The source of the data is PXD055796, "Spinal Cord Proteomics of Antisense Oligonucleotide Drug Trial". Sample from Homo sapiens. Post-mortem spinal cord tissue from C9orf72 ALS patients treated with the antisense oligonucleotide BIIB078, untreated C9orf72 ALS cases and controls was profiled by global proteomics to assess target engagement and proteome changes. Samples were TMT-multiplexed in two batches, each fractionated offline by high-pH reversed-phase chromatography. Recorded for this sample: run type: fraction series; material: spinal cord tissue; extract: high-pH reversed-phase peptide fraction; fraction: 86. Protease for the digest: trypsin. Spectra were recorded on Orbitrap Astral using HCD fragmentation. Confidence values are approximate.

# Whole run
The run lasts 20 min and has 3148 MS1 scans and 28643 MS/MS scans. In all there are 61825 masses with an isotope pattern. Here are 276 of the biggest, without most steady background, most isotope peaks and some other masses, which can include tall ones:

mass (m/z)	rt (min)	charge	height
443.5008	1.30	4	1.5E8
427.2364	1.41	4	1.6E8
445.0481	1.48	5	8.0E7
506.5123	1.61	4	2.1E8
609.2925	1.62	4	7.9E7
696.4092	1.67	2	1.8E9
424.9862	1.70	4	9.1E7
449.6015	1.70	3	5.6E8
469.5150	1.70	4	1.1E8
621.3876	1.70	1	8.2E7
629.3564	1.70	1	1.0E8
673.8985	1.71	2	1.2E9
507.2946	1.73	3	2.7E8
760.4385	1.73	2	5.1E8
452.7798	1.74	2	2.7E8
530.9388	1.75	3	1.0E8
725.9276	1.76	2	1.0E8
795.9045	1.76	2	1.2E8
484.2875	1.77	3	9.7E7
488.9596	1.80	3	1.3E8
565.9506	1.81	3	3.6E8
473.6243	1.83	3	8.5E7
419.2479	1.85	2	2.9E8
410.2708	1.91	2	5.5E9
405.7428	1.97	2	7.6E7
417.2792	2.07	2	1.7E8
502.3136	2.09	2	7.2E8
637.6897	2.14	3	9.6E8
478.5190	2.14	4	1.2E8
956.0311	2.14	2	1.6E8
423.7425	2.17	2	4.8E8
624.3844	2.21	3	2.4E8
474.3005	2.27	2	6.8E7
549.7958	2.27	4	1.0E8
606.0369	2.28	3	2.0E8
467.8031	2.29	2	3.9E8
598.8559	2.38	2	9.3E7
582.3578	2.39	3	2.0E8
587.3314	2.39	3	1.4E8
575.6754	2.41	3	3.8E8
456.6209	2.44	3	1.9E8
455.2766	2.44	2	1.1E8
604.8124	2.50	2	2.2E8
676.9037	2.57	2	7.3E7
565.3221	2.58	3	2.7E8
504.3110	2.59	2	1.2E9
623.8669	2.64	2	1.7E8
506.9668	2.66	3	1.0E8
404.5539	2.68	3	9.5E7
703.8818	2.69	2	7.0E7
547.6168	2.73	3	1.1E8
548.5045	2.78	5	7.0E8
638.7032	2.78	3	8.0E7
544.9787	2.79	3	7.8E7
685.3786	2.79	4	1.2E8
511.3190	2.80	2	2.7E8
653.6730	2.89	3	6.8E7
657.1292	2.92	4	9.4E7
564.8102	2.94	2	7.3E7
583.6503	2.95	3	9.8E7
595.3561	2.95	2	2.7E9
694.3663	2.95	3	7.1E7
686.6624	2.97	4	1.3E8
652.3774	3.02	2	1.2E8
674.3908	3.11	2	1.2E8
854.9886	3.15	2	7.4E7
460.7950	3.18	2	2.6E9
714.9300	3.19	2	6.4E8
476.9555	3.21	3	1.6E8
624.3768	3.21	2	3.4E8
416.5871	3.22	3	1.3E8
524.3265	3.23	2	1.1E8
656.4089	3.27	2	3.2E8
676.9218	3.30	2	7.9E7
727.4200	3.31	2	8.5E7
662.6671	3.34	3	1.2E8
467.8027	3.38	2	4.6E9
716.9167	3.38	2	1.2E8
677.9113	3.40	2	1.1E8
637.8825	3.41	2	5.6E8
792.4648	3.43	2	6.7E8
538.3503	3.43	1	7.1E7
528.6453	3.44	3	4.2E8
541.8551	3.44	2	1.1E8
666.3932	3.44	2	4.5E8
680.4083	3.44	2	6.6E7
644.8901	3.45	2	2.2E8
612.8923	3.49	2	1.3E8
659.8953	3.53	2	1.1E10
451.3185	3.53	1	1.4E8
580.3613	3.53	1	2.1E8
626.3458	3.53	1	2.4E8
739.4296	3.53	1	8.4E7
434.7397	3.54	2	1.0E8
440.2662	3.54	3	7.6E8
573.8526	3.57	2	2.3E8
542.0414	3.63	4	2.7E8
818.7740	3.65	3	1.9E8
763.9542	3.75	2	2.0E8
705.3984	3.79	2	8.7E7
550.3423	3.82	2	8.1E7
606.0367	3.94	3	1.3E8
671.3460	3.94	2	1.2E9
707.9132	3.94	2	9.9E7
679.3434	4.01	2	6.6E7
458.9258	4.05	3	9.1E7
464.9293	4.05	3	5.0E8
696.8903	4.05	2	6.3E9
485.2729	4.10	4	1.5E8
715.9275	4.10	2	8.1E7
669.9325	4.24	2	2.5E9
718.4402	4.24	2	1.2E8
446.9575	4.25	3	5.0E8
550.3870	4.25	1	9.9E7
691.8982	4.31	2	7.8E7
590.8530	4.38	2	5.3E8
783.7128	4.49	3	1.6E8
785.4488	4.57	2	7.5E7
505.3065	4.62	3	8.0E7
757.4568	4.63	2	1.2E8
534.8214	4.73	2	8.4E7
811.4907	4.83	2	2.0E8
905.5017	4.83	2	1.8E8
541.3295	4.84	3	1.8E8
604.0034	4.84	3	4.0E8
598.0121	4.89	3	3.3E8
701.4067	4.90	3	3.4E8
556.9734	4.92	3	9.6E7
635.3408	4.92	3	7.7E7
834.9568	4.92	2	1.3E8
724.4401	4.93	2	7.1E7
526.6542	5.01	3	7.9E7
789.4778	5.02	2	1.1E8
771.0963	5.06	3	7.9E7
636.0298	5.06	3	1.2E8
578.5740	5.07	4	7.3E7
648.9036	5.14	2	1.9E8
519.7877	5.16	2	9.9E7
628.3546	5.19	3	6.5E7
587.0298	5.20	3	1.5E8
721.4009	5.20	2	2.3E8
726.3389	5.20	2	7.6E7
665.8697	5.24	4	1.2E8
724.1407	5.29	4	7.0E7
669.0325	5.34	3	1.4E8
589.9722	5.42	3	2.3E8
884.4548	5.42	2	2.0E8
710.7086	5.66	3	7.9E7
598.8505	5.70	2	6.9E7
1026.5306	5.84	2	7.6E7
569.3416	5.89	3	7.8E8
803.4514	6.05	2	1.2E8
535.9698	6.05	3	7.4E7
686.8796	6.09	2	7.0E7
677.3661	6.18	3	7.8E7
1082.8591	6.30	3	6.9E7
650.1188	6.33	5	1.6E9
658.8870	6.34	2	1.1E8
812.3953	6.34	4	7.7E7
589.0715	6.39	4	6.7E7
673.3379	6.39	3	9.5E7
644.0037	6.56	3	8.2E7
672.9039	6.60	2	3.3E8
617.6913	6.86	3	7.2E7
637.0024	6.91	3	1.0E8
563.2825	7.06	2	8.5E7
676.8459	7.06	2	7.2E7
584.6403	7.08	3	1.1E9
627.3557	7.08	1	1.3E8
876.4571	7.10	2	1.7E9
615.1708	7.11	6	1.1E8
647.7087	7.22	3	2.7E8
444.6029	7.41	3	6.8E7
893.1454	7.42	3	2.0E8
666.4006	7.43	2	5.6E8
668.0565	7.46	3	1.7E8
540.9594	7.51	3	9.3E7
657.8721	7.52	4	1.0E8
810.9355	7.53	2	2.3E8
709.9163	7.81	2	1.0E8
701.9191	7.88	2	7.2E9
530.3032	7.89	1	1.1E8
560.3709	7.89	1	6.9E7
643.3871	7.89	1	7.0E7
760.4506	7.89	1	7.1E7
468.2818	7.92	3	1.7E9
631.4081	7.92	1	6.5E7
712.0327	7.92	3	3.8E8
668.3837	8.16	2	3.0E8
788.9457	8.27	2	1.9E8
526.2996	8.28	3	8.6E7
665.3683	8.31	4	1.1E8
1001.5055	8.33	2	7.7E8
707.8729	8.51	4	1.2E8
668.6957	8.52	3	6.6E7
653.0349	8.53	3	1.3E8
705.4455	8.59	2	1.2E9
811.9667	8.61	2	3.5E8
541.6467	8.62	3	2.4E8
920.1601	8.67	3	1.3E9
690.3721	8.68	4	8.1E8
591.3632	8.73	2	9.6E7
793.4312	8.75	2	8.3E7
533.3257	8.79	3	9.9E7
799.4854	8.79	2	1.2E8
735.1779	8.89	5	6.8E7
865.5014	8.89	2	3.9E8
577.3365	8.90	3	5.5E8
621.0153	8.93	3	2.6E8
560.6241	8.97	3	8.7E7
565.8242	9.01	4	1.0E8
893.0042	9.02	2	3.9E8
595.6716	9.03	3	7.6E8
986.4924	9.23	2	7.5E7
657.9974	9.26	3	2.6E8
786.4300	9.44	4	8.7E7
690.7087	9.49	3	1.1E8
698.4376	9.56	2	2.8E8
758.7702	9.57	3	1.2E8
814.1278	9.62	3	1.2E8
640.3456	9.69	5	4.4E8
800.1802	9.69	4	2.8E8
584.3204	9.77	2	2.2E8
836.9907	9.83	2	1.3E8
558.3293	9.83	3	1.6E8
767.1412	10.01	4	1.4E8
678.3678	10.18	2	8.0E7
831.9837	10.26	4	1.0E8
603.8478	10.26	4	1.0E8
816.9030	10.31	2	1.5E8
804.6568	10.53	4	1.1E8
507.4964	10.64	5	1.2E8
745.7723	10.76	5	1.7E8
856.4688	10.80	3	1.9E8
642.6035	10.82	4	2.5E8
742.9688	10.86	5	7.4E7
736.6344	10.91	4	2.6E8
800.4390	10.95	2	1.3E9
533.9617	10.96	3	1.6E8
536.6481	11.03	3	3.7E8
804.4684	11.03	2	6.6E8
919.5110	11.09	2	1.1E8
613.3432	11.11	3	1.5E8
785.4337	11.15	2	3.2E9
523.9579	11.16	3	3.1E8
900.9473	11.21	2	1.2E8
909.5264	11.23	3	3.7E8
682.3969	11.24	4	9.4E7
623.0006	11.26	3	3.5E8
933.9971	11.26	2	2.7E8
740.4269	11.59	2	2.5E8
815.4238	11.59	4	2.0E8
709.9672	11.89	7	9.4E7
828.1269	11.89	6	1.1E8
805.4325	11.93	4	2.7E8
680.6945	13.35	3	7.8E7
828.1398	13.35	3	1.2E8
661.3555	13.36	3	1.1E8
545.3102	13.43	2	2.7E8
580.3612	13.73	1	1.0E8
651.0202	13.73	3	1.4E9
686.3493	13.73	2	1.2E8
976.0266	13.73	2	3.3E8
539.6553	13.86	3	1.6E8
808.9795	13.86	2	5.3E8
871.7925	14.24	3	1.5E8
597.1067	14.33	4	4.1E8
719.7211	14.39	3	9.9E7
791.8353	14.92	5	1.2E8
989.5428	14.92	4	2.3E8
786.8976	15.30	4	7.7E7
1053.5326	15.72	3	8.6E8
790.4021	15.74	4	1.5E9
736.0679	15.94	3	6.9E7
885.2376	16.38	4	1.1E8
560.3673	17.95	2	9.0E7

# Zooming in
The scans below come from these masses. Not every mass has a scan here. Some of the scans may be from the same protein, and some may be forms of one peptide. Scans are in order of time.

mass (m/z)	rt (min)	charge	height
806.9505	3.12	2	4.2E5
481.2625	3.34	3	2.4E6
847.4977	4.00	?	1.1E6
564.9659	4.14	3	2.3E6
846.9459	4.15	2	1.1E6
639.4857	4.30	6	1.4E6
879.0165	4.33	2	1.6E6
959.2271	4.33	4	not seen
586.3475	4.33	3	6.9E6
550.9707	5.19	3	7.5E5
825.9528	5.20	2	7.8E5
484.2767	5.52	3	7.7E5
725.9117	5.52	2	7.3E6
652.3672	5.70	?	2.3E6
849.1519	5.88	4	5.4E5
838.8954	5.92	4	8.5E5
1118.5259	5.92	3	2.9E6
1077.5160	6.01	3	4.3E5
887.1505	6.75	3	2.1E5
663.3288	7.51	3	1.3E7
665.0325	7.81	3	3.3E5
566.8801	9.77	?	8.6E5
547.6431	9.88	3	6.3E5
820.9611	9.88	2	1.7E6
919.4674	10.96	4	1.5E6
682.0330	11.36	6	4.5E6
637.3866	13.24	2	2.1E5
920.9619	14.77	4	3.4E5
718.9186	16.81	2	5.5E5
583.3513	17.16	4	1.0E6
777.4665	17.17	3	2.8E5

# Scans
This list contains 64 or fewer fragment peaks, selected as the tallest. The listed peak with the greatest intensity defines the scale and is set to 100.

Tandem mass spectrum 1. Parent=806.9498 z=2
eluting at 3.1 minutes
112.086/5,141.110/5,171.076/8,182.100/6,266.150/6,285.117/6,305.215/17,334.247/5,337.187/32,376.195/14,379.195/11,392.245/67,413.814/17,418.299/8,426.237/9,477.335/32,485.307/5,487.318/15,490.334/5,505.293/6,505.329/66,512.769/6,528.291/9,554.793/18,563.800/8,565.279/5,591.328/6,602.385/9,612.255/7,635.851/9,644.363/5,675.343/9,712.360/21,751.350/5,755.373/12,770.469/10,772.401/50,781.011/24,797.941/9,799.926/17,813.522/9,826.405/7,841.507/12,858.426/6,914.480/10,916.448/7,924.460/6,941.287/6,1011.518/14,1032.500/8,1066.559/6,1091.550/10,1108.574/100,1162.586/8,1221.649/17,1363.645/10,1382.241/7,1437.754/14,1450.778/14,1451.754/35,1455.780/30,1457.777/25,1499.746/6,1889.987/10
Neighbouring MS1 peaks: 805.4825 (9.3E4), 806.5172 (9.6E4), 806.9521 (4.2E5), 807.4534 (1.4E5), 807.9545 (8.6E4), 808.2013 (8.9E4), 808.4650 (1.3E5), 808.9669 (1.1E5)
What each peak is: y3 376.20, y6 675.34, y7 772.40, y9 914.48, y10 1011.52, y11 1108.57, y11^2 554.79, y12 1221.65, b1 392.25, b2 505.33, b3 602.39, b5 770.47, b6 841.51, y7-NH3 755.37, y8-NH3 826.41, y11-NH3 1091.55, b2-H2O 487.32, a2 477.34, parent-H2O^2 797.94, int. PPA 266.15, int. PPAA 337.19, immonium R-NH3 112.09, tag ion 305.22
Suggested sequence: (tmtpro)-SLPPAAPPTTSNR
Match confidence: 99%

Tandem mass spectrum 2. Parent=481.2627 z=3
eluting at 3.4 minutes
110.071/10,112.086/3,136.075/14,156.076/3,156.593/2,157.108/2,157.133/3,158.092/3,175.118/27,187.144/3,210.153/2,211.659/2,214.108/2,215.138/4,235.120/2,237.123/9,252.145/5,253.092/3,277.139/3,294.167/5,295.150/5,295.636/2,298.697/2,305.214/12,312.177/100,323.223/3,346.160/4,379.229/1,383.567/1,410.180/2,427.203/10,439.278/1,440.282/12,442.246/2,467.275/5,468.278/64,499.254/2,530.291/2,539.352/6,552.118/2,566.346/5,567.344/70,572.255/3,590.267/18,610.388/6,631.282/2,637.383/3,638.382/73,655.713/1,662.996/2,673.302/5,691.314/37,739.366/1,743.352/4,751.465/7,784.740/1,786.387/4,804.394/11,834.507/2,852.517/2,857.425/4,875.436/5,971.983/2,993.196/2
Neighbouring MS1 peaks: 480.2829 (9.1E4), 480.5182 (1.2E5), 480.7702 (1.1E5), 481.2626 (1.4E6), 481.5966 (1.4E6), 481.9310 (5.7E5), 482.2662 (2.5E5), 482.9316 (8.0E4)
What each peak is: y1 175.12, y2 312.18, y2^2 156.59, y3 427.20, y3^2 214.11, y4 590.27, y4^2 295.64, y5 691.31, y5^2 346.16, y6 804.39, y7 875.44, b1 468.28, b2 567.34, b3 638.38, b4 751.47, b5 852.52, y1-H2O 157.11, y1-NH3 158.09, y2-H2O 294.17, y2-NH3 295.15, y3-NH3 410.18, y4-H2O 572.26, y5-H2O 673.30, y6-H2O 786.39, y7-H2O 857.43, b5-H2O 834.51, a1 440.28, a2 539.35, a3 610.39, int. LT-CO 187.14, int. LT 215.14, int. DH 253.09, immonium H 110.07, immonium R-NH3 112.09, immonium Y 136.08, tag ion 305.21
Suggested sequence: (tmtpro)-YVALTYDHR
Match confidence: 99%

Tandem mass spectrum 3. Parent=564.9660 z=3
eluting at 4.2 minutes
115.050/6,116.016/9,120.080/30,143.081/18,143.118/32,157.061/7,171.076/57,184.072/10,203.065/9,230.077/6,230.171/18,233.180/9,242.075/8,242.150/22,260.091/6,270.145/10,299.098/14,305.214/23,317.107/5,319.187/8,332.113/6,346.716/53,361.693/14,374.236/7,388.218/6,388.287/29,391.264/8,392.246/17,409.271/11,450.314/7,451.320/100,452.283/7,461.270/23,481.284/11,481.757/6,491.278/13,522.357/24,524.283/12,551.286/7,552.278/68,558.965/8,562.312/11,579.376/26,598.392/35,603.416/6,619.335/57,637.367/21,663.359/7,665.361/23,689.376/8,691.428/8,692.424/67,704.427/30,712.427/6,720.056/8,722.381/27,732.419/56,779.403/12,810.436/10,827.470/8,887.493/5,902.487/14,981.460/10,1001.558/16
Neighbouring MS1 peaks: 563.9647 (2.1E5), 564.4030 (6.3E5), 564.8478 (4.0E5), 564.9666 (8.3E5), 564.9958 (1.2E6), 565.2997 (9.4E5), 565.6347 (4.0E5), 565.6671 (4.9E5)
What each peak is: y1 451.32, y2 598.39, y3 712.43, b1 392.25, b2 552.28, b3 665.36, b4 722.38, b5 779.40, b7 981.46, y4-NH3 810.44, y8-H2O^2 562.31, a2 524.28, a3 637.37, parent-H2O^3 558.97, int. SDN-H2O 299.10, int. SDN 317.11, immonium F 120.08, tag ion 305.21
Suggested sequence: (tmtpro)-SC(cam)LGGSDNFK(tmtpro)
Match confidence: 99%

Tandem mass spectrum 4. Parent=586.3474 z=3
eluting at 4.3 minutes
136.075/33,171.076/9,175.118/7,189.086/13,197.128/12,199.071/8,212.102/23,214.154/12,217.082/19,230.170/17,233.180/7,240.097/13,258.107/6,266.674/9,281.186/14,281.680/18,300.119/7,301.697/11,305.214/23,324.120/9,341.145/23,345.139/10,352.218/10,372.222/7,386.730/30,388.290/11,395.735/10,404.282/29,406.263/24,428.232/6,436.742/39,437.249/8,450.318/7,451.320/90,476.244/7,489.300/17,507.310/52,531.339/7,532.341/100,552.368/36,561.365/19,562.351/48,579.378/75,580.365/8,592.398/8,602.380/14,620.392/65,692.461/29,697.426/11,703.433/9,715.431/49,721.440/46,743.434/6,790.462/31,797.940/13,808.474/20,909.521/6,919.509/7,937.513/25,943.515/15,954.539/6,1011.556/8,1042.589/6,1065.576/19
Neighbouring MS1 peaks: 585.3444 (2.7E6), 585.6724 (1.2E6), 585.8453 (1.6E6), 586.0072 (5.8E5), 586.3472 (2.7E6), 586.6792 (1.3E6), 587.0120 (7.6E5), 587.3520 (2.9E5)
What each peak is: y1 451.32, y2 579.38, y3 692.46, b1 406.26, b2 507.31, b3 620.39, b4 721.44, b5 808.47, b6 937.51, b7 1065.58, y2-H2O 561.37, y2-NH3 562.35, y2-NH3^2 281.68, b2-H2O 489.30, b3-H2O 602.38, b4-H2O 703.43, b5-H2O 790.46, b6-H2O 919.51, a3 592.40, a6 909.52, int. TS-H2O 171.08, int. TS 189.09, int. SE-H2O 199.07, int. SE 217.08, int. EQ-H2O 240.10, int. EQ 258.11, int. SEQ 345.14, tag ion 305.21
Suggested sequence: (tmtpro)-TTLTSEQIQK(tmtpro)
Match confidence: 99%

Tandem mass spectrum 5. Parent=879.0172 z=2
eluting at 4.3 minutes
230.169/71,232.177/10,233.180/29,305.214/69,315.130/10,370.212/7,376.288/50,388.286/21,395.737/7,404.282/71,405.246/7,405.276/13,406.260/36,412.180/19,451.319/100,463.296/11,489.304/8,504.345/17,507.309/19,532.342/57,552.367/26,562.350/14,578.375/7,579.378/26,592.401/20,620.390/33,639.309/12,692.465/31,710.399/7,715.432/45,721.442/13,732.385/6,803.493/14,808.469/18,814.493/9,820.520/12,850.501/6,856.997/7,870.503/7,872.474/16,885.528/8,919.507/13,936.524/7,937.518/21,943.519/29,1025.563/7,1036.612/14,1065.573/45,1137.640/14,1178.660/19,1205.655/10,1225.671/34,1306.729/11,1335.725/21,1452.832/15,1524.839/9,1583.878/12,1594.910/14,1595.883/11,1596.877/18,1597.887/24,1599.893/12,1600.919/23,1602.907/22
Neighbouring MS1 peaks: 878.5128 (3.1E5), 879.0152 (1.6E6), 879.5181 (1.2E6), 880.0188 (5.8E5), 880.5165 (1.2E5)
Same neutral mass as scan 4, at another charge and at about the same time. Shared peaks include scan 4's b3, b4, b5, b6, b7, y1, y2 and y3.
What each peak is: y1 451.32, y2 579.38, y3 692.47, y4 820.52, y7 1137.64, b1 406.26, b2 507.31, b3 620.39, b4 721.44, b5 808.47, b6 937.52, b7 1065.57, b8 1178.66, b9 1306.73, y2-NH3 562.35, y4-NH3 803.49, b2-H2O 489.30, b6-H2O 919.51, a3 592.40, parent-NH3^2 870.50, tag ion 305.21
Suggested sequence: (tmtpro)-TTLTSEQIQK(tmtpro)
Match confidence: 99%

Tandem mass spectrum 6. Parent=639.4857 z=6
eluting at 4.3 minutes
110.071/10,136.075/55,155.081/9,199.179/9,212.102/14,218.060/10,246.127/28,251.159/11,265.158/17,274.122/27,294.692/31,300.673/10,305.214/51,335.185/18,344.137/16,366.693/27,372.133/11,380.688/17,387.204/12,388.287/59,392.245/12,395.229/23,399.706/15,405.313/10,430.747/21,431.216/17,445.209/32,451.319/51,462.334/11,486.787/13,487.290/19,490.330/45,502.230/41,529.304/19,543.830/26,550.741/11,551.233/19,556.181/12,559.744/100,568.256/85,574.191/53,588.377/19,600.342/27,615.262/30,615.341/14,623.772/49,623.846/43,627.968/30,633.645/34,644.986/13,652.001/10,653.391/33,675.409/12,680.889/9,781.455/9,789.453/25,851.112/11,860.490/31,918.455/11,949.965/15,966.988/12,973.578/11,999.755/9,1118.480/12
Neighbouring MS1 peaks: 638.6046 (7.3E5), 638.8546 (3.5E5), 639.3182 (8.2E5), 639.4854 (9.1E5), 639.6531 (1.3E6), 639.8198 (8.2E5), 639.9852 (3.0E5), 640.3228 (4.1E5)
What each peak is: y1 451.32, y2 588.38, y2^2 294.69, y3 675.41, y4 789.45, y4^2 395.23, y5 860.49, y5^2 430.75, y6 973.58, y6^2 487.29, y7^2 543.83, y8^2 623.85, y14^2 918.46, y15^2 966.99, y15^3 644.99, b1 392.25, b2 529.30, b2^2 265.16, b3 600.34, b3^2 300.67, b4^2 380.69, b5^2 445.21, b6^2 502.23, b7 1118.48, b7^2 559.74, b8^2 623.77, b11^2 949.97, b11^3 633.65, b7-H2O^2 550.74, b7-NH3^2 551.23, b8-NH3^2 615.26, int. PG 155.08, int. PGG 212.10, int. GC(cam) 218.06, int. IC(cam)-CO 246.13, int. IC(cam) 274.12, int. PGGC(cam) 372.13, int. IC(cam)L 387.20, int. GK(tmtpro)-CO 462.33, int. GK(tmtpro) 490.33, int. PGGC(cam)SD 574.19, int. YGK(tmtpro) 653.39, int. QYGK(tmtpro) 781.46, immonium H 110.07, immonium Y 136.08, tag ion 305.21
Suggested sequence: (tmtpro)-SHAC(cam)ENDQYGK(tmtpro)PGGC(cam)SDIC(cam)LLANSHK(tmtpro) at M+1
Match confidence: 99%

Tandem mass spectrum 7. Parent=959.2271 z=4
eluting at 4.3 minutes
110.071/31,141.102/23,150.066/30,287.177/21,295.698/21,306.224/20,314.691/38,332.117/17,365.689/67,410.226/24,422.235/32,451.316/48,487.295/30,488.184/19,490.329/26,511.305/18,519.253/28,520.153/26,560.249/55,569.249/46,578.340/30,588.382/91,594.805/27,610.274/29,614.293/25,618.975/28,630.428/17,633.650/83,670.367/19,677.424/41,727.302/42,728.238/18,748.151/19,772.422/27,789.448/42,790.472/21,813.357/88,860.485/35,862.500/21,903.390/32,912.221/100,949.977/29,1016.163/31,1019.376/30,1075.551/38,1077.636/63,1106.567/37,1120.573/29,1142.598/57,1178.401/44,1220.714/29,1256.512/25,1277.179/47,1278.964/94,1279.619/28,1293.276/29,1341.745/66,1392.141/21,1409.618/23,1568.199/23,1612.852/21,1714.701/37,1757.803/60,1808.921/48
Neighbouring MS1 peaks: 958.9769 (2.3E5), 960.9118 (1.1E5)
What each peak is: y1 451.32, y2 588.38, y4 789.45, y5 860.49, y6^2 487.30, b9 1409.62, b11^2 949.98, b11^3 633.65, y4-NH3 772.42, y5-NH3^2 422.24, y9-H2O 1341.75, b2-H2O 511.31, immonium H 110.07
Suggested sequence: (tmtpro)-SHAC(cam)ENDQYGK(tmtpro)PGGC(cam)SDIC(cam)LLANSHK(tmtpro) at M+3
Match confidence: 90%

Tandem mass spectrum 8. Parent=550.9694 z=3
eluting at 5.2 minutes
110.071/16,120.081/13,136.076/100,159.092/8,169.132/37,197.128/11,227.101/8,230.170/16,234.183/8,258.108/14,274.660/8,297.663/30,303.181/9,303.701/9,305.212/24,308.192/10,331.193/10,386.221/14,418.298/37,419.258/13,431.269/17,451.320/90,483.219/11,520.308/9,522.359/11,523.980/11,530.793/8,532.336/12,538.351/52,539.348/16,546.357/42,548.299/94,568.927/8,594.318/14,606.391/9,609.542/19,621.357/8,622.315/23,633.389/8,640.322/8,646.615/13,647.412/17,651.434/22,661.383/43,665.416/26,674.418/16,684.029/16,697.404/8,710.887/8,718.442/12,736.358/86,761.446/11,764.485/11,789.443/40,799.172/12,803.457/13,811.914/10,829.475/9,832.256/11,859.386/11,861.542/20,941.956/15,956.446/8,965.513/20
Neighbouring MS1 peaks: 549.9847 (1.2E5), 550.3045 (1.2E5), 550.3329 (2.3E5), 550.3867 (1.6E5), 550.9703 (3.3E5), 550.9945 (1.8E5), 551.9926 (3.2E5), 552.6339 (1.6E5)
What each peak is: y1 451.32, y2 538.35, y3 651.43, b3 622.32, b4 736.36, a3 594.32, immonium Y 136.08, tag ion 305.21
Suggested sequence: (tmtpro)-D(-h2o)GYNYTLSK(tmtpro)
Match confidence: 85%

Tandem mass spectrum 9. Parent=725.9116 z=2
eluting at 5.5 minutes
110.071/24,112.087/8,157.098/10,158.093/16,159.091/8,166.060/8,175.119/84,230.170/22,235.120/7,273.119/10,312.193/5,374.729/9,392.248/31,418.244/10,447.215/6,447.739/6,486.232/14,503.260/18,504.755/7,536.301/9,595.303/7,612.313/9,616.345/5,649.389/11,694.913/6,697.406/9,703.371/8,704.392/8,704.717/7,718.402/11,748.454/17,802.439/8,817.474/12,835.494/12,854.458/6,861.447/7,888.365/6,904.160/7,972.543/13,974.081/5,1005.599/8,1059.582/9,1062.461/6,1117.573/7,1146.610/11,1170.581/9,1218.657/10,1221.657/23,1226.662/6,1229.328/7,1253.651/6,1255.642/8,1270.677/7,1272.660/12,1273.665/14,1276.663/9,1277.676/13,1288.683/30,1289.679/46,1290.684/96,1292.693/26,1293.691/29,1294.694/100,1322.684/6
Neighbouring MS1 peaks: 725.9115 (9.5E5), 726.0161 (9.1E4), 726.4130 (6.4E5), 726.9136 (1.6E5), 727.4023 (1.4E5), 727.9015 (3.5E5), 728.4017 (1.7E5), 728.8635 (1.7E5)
What each peak is: y1 175.12, y5 503.26, y6 616.35, y7 703.37, y8 802.44, y10 972.54, y11 1059.58, b1 392.25, b3 536.30, b4 649.39, b5 748.45, b6 835.49, b8 1005.60, y1-NH3 158.09, y2-NH3 273.12, y5-NH3 486.23, b6-H2O 817.47, immonium R-NH3 112.09
Suggested sequence: (tmtpro)-SSGIVSLGVGDR
Match confidence: 99%

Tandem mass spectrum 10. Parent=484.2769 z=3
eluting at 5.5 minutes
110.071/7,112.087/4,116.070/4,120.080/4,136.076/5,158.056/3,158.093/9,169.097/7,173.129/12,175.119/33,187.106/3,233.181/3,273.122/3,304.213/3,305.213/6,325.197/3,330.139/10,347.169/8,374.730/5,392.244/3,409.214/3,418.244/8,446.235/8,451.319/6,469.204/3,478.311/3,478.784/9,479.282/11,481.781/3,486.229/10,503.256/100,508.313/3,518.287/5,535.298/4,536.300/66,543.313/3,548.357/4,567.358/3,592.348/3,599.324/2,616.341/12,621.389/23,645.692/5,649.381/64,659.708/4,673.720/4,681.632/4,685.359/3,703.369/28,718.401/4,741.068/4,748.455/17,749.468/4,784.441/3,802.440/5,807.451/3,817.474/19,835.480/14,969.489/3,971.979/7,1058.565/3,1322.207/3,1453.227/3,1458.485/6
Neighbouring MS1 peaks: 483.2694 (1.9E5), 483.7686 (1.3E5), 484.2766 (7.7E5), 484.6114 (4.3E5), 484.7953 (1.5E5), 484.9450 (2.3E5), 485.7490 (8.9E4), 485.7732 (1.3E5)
The same neutral mass as scan 9, at another charge and at about the same time. Recurring here: that scan's b4, b5, b6, y1, y5, y6, y7 and y8.
What each peak is: y1 175.12, y3 347.17, y4 446.24, y5 503.26, y6 616.34, y7 703.37, y8 802.44, b1 392.24, b2 479.28, b3 536.30, b4 649.38, b5 748.46, b6 835.48, y1-NH3 158.09, y2-NH3 273.12, y3-NH3 330.14, y5-NH3 486.23, y7-H2O 685.36, y8-H2O 784.44, b3-H2O 518.29, b6-H2O 817.47, a4 621.39, int. VS-H2O 169.10, int. VS 187.11, immonium R-NH3 112.09, tag ion 305.21
Suggested sequence: (tmtpro)-SSGIVSLGVGDR
Match confidence: 99%

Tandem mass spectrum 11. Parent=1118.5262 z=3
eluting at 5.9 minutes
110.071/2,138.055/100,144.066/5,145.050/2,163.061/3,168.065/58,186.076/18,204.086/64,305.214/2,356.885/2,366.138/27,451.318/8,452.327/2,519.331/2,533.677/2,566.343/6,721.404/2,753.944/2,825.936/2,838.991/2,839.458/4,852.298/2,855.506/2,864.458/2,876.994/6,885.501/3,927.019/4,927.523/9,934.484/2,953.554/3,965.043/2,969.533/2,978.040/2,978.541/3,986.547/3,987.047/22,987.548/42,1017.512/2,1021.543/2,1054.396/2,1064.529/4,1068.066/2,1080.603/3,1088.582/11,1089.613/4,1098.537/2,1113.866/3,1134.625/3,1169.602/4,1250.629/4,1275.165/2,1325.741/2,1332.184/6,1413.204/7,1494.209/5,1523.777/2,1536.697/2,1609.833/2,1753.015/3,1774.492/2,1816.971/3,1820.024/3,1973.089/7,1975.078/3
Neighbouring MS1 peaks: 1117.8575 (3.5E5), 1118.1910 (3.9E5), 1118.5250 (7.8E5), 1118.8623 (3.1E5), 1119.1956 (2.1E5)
What each peak is: y1 451.32, y2 566.34, y4 839.46, y6 1080.60, y7-NH3 1134.63, oxonium HexNAc fragment 138.06, oxonium HexNAc fragment 144.07, oxonium HexNAc-2H2O 168.07, oxonium HexNAc-H2O 186.08, oxonium HexNAc 204.09, oxonium HexHexNAc 366.14, Y0^2 885.50, Y1^2 987.05, Y2^2 1088.58, Y3^2 1169.60, Y4^2 1250.63, Y1 1973.09, tag ion 305.21, Y1^2 M+1 987.55
Suggested sequence: (tmtpro)-N(HexNAc3Hex6)VTAQIC(cam)IDK(tmtpro) at M+2
Match confidence: 90%

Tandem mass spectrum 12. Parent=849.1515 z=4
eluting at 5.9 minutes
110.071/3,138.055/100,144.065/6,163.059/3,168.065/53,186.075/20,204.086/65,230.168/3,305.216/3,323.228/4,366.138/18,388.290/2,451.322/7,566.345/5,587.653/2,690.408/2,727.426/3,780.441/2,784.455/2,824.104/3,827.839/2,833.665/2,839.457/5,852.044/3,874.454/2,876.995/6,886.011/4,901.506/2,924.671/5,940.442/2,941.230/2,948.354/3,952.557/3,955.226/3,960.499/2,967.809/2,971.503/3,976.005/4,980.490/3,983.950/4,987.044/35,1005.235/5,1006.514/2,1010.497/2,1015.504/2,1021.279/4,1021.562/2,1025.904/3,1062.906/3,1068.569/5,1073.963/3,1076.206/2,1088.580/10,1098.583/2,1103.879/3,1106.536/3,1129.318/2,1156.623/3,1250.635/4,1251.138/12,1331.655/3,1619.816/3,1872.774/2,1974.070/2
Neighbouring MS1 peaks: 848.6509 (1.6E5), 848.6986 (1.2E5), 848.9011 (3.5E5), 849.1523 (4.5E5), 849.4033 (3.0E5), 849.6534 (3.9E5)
What each peak is: y1 451.32, y2 566.35, y4 839.46, b4 690.41, oxonium HexNAc fragment 138.06, oxonium HexNAc fragment 144.07, oxonium HexNAc-2H2O 168.07, oxonium HexNAc-H2O 186.08, oxonium HexNAc 204.09, oxonium HexHexNAc 366.14, Y1^2 987.04, Y2^2 1088.58, Y4^2 1250.64, Y5^2 1331.66, Y4^2 M+1 1251.14
Suggested sequence: (tmtpro)-N(HexNAc4Hex5)VTAQIC(cam)IDK(tmtpro) at M+1
Match confidence: 90%

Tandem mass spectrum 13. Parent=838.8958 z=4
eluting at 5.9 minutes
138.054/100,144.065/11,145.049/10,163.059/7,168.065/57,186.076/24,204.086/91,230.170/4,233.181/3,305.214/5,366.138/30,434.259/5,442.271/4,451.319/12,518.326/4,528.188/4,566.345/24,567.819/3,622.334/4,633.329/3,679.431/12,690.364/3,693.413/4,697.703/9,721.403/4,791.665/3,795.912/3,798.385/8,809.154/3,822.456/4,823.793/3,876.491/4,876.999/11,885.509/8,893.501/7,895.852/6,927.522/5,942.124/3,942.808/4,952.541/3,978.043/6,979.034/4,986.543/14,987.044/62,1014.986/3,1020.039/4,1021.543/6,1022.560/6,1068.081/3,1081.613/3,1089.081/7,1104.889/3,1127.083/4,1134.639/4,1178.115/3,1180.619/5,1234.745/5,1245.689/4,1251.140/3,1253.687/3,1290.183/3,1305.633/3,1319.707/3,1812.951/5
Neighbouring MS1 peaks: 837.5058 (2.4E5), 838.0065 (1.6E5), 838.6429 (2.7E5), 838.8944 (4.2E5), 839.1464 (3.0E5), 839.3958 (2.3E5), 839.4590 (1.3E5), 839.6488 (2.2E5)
What each peak is: y1 451.32, y2 566.35, y3 679.43, y5 952.54, b2 518.33, b9 1319.71, oxonium HexNAc fragment 138.05, oxonium HexNAc fragment 144.07, oxonium HexNAc-2H2O 168.07, oxonium HexNAc-H2O 186.08, oxonium HexNAc 204.09, oxonium HexHexNAc 366.14, oxonium Hex2HexNAc 528.19, Y0^2 885.51, Y1^2 987.04, tag ion 305.21
Suggested sequence: (tmtpro)-N(HexNAc3Hex6)VTAQIC(cam)IDK(tmtpro) at M+1
Match confidence: 90%

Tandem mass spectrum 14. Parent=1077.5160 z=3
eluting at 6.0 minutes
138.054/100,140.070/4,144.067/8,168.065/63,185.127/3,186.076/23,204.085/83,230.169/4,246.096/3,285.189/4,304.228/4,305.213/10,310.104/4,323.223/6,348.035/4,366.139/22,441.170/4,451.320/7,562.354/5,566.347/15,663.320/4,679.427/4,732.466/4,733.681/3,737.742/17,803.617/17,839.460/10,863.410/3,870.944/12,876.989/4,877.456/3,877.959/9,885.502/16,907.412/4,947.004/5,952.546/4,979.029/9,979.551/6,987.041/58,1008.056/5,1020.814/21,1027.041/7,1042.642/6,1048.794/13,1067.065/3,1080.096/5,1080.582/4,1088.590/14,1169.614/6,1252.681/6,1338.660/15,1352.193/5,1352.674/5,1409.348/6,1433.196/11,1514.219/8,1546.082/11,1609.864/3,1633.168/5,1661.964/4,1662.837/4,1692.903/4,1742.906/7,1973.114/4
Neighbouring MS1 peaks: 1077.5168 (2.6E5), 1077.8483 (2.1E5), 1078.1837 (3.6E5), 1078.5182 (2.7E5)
What each peak is: y1 451.32, y2 566.35, y3 679.43, y4 839.46, y5 952.55, y8 1252.68, oxonium HexNAc fragment 138.05, oxonium HexNAc fragment 144.07, oxonium HexNAc-2H2O 168.07, oxonium HexNAc-H2O 186.08, oxonium HexNAc 204.09, oxonium HexHexNAc 366.14, Y0^2 885.50, Y1^2 987.04, Y2^2 1088.59, Y3^2 1169.61, tag ion 305.21
Suggested sequence: (tmtpro)-N(HexNAc4Hex4)VTAQIC(cam)IDK(tmtpro)
Match confidence: 90%

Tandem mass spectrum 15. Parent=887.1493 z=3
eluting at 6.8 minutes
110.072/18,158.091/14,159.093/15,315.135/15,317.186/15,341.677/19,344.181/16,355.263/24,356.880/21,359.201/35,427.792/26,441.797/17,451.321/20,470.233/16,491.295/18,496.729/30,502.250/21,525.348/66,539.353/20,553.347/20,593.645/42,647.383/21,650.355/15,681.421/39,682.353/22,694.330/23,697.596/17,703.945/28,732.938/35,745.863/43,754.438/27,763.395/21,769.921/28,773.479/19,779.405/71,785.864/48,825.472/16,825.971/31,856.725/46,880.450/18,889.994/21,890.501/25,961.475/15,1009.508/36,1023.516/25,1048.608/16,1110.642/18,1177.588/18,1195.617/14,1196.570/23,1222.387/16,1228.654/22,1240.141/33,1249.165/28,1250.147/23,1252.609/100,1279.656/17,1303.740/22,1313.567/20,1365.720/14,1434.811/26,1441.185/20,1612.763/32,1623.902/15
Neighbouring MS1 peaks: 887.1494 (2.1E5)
What each peak is: y3 359.20, y6 682.35, y6^2 341.68, y7 779.41, y8 880.45, y9 1009.51, y11 1252.61, y18^2 961.48, b5^2 539.35, b7^2 647.38, b10^2 825.47, b11^2 889.99, y1-NH3 158.09, y4-H2O 470.23, y9-NH3^2 496.73, immonium W 159.09, b10^2 M+1 825.97, b11^2 M+1 890.50
Suggested sequence: (tmtpro)-K(tmtpro)GSPVSEIGWETPPPESPR at M+1
Match confidence: 99%

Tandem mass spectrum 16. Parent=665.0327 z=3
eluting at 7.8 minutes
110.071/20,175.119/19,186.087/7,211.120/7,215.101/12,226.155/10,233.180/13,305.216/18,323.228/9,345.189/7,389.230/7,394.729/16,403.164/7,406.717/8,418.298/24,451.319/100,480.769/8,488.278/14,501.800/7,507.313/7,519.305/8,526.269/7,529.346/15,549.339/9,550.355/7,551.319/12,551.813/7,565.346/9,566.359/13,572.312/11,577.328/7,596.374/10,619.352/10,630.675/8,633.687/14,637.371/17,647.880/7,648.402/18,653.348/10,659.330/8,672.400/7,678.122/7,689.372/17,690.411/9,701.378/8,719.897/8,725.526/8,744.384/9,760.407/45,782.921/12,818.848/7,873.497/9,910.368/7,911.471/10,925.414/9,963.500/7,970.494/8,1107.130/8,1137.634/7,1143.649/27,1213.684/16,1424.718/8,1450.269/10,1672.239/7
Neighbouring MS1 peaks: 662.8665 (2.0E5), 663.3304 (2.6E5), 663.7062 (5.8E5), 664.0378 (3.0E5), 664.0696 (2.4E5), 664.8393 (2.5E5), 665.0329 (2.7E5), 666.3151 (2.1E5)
What each peak is: y1 175.12, y5 529.35, y6 689.37, y6^2 345.19, y7 760.41, y8 873.50, b1 418.30, b4 690.41, b7 963.50, b4-H2O 672.40, tag ion 305.22
Suggested sequence: (tmtpro)-ITGNSGERLAC(cam)GIIAR at M+1
Match confidence: 90%

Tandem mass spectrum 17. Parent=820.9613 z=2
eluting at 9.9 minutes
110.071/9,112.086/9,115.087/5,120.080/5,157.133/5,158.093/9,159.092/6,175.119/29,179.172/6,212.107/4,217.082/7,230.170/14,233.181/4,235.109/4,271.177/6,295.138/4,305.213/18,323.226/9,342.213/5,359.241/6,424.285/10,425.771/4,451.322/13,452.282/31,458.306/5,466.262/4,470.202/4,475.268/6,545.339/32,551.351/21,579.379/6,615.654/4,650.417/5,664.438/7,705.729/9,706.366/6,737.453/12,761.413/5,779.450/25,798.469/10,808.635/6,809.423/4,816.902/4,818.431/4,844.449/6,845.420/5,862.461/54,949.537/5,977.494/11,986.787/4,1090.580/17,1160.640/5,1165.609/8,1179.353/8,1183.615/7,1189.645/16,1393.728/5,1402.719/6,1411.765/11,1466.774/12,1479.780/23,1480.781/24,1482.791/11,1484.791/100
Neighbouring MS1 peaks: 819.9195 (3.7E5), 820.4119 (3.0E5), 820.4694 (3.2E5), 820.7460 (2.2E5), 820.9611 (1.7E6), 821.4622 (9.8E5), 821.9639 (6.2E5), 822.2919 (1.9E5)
What each peak is: y1 175.12, y3 359.24, y4 458.31, y5 545.34, y7 761.41, y8 862.46, y9 977.49, y10 1090.58, y11 1189.65, b1 452.28, b2 551.35, b3 664.44, b4 779.45, b8 1183.62, y1-NH3 158.09, y2-NH3 271.18, y3-NH3 342.21, y8-H2O 844.45, b6-H2O 949.54, b8-H2O 1165.61, a1 424.29, int. DT 217.08, immonium R-NH3 112.09, immonium F 120.08, tag ion 305.21
Suggested sequence: (tmtpro)-FVLDTSESVALR
Match confidence: 99%

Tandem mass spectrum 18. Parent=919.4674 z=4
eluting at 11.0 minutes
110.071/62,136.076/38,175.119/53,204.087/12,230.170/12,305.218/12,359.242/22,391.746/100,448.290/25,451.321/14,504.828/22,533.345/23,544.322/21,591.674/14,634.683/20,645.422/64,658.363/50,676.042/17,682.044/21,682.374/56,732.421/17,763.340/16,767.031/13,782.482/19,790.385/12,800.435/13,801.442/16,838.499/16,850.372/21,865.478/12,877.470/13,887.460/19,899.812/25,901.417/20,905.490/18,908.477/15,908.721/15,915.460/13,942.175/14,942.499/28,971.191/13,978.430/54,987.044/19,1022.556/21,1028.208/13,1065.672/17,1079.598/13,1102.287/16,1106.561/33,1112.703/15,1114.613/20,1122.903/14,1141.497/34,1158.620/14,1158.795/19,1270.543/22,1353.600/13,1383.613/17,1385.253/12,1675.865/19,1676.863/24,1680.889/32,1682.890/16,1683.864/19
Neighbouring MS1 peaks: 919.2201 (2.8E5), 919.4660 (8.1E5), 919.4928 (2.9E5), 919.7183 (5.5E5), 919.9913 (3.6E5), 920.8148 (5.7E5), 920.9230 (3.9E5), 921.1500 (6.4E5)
What each peak is: y1 175.12, y3 359.24, y6 763.34, y7 850.37, y9 978.43, y10 1141.50, y11 1270.54, y12 1383.61, b4 645.42, b5 782.48, b5^2 391.75, b6^2 448.29, b7^2 504.83, b8 1065.67, b8^2 533.35, immonium H 110.07, immonium Y 136.08
Suggested sequence: (tmtpro)-VLGAHILGPGAGEM(ox)VNEAALALEYGASC(cam)EDIAR
Match confidence: 90%

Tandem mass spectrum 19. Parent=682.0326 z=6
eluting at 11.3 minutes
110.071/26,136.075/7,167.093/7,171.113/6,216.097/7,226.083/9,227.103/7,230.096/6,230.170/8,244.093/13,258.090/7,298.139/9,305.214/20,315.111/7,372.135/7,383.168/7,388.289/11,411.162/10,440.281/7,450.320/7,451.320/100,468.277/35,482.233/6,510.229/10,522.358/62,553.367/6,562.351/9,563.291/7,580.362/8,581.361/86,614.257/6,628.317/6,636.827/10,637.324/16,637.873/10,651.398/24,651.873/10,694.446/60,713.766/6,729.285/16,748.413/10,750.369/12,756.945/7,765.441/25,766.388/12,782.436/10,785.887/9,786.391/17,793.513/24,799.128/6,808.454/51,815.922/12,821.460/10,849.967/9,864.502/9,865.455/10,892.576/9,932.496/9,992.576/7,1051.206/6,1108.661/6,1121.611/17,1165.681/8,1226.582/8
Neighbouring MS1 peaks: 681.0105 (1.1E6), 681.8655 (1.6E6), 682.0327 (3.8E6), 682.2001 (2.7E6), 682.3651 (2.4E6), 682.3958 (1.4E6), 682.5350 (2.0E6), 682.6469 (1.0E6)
What each peak is: y1 451.32, y2 522.36, y3 651.40, y4 765.44, y5 864.50, b1 468.28, b2 581.36, b3 694.45, b4 793.51, b5 892.58, b7 1108.66, b8 1165.68, b9^2 651.87, b11^2 756.95, b12^2 821.46, b13^2 849.97, b16^3 808.45, b23^3 1051.21, y4-NH3 748.41, a1 440.28, a2 553.37, int. GL 171.11, int. NE-CO 216.10, int. NE-H2O 226.08, int. EP 227.10, int. PC(cam)-CO 230.10, int. NE 244.09, int. PC(cam) 258.09, int. PC(cam)G 315.11, int. PC(cam)GG 372.14, int. TDGH 411.16, int. K(tmtpro)E 562.35, int. PC(cam)GGLE 614.26, int. EGYK(tmtpro) 782.44, int. PLEGYK(tmtpro) 992.58, immonium H 110.07, immonium Y 136.08, tag ion 305.21
Suggested sequence: (tmtpro)-YLIVVTDGHPLEGYK(tmtpro)EPC(cam)GGLEDAVNEAK(tmtpro) at M+1
Match confidence: 99%

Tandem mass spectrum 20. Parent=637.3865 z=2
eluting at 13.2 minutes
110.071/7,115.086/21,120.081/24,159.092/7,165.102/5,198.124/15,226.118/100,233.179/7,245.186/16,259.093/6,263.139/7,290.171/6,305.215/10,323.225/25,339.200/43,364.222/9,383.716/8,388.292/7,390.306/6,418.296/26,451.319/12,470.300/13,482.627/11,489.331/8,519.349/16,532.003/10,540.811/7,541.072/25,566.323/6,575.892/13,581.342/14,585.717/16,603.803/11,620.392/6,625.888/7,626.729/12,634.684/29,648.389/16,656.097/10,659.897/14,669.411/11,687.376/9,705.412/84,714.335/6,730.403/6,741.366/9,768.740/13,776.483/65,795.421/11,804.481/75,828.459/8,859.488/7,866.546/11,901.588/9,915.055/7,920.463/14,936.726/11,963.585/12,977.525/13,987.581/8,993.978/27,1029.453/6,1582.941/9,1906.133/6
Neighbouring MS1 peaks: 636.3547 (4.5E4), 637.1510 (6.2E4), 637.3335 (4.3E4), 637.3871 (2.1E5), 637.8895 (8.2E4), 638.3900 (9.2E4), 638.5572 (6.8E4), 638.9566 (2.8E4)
What each peak is: y2 245.19, y4 470.30, b1 418.30, b2 519.35, b3 648.39, b4 705.41, b5 804.48, a1 390.31, a3 620.39, a5 776.48, tag ion 305.22
Suggested sequence: (tmtpro)-ITEGVPQLL
Match confidence: 99%

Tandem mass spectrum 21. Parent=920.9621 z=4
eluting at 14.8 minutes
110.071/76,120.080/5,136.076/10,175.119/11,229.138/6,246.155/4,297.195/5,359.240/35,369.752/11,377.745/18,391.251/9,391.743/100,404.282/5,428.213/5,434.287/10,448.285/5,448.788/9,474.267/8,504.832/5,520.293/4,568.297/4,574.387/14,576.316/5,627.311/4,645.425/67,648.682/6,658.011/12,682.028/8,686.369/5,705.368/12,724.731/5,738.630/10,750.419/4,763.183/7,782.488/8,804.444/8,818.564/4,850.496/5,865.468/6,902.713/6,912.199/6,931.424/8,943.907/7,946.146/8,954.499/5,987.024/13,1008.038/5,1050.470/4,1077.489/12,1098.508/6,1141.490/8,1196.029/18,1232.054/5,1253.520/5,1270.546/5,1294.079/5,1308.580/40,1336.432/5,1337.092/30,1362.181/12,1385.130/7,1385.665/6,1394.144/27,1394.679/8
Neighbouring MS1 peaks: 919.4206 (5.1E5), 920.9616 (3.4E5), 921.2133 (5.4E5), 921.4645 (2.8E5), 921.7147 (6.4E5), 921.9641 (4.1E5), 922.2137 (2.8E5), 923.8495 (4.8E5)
What each peak is: y1 175.12, y2 246.16, y3 359.24, y4 474.27, y10 1141.49, y11 1270.55, y22^2 1196.03, y25^2 1308.58, y26^2 1337.09, b1 404.28, b3 574.39, b4 645.43, b5 782.49, b5^2 391.74, b6^2 448.29, b7^2 504.83, b14^2 804.44, y11-NH3 1253.52, y27-NH3^2 1385.13, immonium H 110.07, immonium Y 136.08
Suggested sequence: (tmtpro)-VLGAHILGPGAGEMVNEAALALEYGASC(cam)EDIAR + a sodium ion in place of a proton (+21.982 Da) (site open)
Match confidence: 40%

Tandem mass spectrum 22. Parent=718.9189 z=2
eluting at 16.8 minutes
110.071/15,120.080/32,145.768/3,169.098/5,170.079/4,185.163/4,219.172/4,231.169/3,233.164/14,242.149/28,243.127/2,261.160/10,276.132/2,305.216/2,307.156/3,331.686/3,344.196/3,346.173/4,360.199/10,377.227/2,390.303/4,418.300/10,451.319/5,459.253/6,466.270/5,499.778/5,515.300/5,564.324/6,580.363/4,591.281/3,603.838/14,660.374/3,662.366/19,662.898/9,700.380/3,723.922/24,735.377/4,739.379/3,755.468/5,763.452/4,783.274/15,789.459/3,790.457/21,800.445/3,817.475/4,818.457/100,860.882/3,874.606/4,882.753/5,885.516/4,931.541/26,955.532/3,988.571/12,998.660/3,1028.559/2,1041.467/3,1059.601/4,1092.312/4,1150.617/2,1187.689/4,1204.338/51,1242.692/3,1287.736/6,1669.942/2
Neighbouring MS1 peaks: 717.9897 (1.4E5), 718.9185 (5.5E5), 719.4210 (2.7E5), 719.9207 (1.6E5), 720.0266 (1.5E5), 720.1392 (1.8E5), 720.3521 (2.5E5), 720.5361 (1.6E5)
What each peak is: y2 231.17, b1 418.30, b3 662.37, b5 818.46, b6 931.54, b7 1059.60, b5-H2O 800.45, a1 390.30, a5 790.46, immonium F 120.08, tag ion 305.22
Suggested sequence: (tmtpro)-IEDGVLQFLV
Match confidence: 99%

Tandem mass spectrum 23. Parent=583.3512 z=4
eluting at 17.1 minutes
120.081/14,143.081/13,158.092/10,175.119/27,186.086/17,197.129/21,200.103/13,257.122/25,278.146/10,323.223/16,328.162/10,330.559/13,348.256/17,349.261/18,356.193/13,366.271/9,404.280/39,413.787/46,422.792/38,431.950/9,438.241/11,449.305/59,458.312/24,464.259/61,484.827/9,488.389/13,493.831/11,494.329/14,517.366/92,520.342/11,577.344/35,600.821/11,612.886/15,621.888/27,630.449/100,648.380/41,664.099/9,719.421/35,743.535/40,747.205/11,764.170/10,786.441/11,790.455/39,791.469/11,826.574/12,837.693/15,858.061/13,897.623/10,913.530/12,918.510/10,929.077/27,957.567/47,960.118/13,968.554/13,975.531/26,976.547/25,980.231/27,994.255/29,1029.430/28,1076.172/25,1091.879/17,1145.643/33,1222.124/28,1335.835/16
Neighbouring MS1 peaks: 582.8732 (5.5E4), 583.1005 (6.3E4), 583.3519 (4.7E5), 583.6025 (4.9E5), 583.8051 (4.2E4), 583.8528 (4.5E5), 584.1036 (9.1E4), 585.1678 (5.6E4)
What each peak is: y1 175.12, y4 464.26, y5 577.34, y6 648.38, y7 719.42, y8 790.46, y9 918.51, y10 975.53, y12 1145.64, b1 404.28, b2 517.37, b3 630.45, b4 743.54, y1-NH3 158.09, b5-H2O 826.57, b6-H2O 897.62, int. AA 143.08, int. QG 186.09, int. AQ 200.10, int. AQG 257.12, int. AAQG 328.16, int. QGIG 356.19, immonium F 120.08
Suggested sequence: (tmtpro)-VIILTAAAQGIGQAAALAFAR
Match confidence: 99%

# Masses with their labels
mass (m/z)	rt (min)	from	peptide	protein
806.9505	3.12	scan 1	(tmtpro)-SLPPAAPPTTSNR	LRP1
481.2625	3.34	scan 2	(tmtpro)-YVALTYDHR	DLST
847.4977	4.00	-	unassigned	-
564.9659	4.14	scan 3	(tmtpro)-SC(cam)LGGSDNFK(tmtpro)	PTGES3
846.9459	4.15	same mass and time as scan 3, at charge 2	(tmtpro)-SC(cam)LGGSDNFK(tmtpro)	PTGES3
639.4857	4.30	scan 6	(tmtpro)-SHAC(cam)ENDQYGK(tmtpro)PGGC(cam)SDIC(cam)LLANSHK(tmtpro) at M+1	LRP1
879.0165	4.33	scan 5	(tmtpro)-TTLTSEQIQK(tmtpro)	COL6A3
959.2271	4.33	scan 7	(tmtpro)-SHAC(cam)ENDQYGK(tmtpro)PGGC(cam)SDIC(cam)LLANSHK(tmtpro) at M+3	LRP1
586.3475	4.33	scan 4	(tmtpro)-TTLTSEQIQK(tmtpro)	COL6A3
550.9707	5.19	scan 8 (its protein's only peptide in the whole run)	(tmtpro)-D(-h2o)GYNYTLSK(tmtpro)	S100A11 (rests on one peptide)
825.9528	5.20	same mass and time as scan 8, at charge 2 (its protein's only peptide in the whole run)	(tmtpro)-D(-h2o)GYNYTLSK(tmtpro)	S100A11 (rests on one peptide)
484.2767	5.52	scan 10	(tmtpro)-SSGIVSLGVGDR	COL6A3
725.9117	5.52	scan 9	(tmtpro)-SSGIVSLGVGDR	COL6A3
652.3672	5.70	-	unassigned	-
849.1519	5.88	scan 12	(tmtpro)-N(HexNAc4Hex5)VTAQIC(cam)IDK(tmtpro) at M+1	COL6A1
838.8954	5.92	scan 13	(tmtpro)-N(HexNAc3Hex6)VTAQIC(cam)IDK(tmtpro) at M+1	COL6A1
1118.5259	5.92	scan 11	(tmtpro)-N(HexNAc3Hex6)VTAQIC(cam)IDK(tmtpro) at M+2	COL6A1
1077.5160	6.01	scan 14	(tmtpro)-N(HexNAc4Hex4)VTAQIC(cam)IDK(tmtpro)	COL6A1
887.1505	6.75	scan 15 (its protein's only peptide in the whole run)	(tmtpro)-K(tmtpro)GSPVSEIGWETPPPESPR at M+1	SNTB1 (rests on one peptide)
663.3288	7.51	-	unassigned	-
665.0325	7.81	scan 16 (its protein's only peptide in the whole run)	(tmtpro)-ITGNSGERLAC(cam)GIIAR at M+1	CCS (rests on one peptide)
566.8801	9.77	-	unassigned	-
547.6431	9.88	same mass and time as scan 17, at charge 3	(tmtpro)-FVLDTSESVALR	COL6A1
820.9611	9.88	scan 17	(tmtpro)-FVLDTSESVALR	COL6A1
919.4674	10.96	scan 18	(tmtpro)-VLGAHILGPGAGEM(ox)VNEAALALEYGASC(cam)EDIAR	DLD
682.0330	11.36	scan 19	(tmtpro)-YLIVVTDGHPLEGYK(tmtpro)EPC(cam)GGLEDAVNEAK(tmtpro) at M+1	COL6A1
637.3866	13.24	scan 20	(tmtpro)-ITEGVPQLL	COL6A3
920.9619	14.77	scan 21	(tmtpro)-VLGAHILGPGAGEMVNEAALALEYGASC(cam)EDIAR and a sodium ion in place of a proton (+21.982 Da), position not fixed by the fragments (only a guess)	DLD, if the peptide is right
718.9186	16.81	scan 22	(tmtpro)-IEDGVLQFLV	COL6A3
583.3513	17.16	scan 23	(tmtpro)-VIILTAAAQGIGQAAALAFAR	BDH2
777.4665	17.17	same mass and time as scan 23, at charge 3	(tmtpro)-VIILTAAAQGIGQAAALAFAR	BDH2

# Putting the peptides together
- Scans 1, 6 and 7: 2 peptides of Prolow-density lipoprotein receptor-related protein 1 (LRP1, Q07954). These scans cover residues 475-500 and 3928-3940 of its 4544 residues.
- Scans 4, 5, 9, 10, 20 and 22: 4 peptides of Collagen alpha-3(VI) chain (COL6A3, P12111). These scans cover residues 936-945, 1128-1136, 1409-1418 and 1565-1576 of its 3177 residues.
- Scans 11, 12, 13, 14, 17 and 19: 3 peptides of Collagen alpha-1(VI) chain (COL6A1, P12109). These scans cover residues 40-51, 152-180 and 804-813 of its 1028 residues.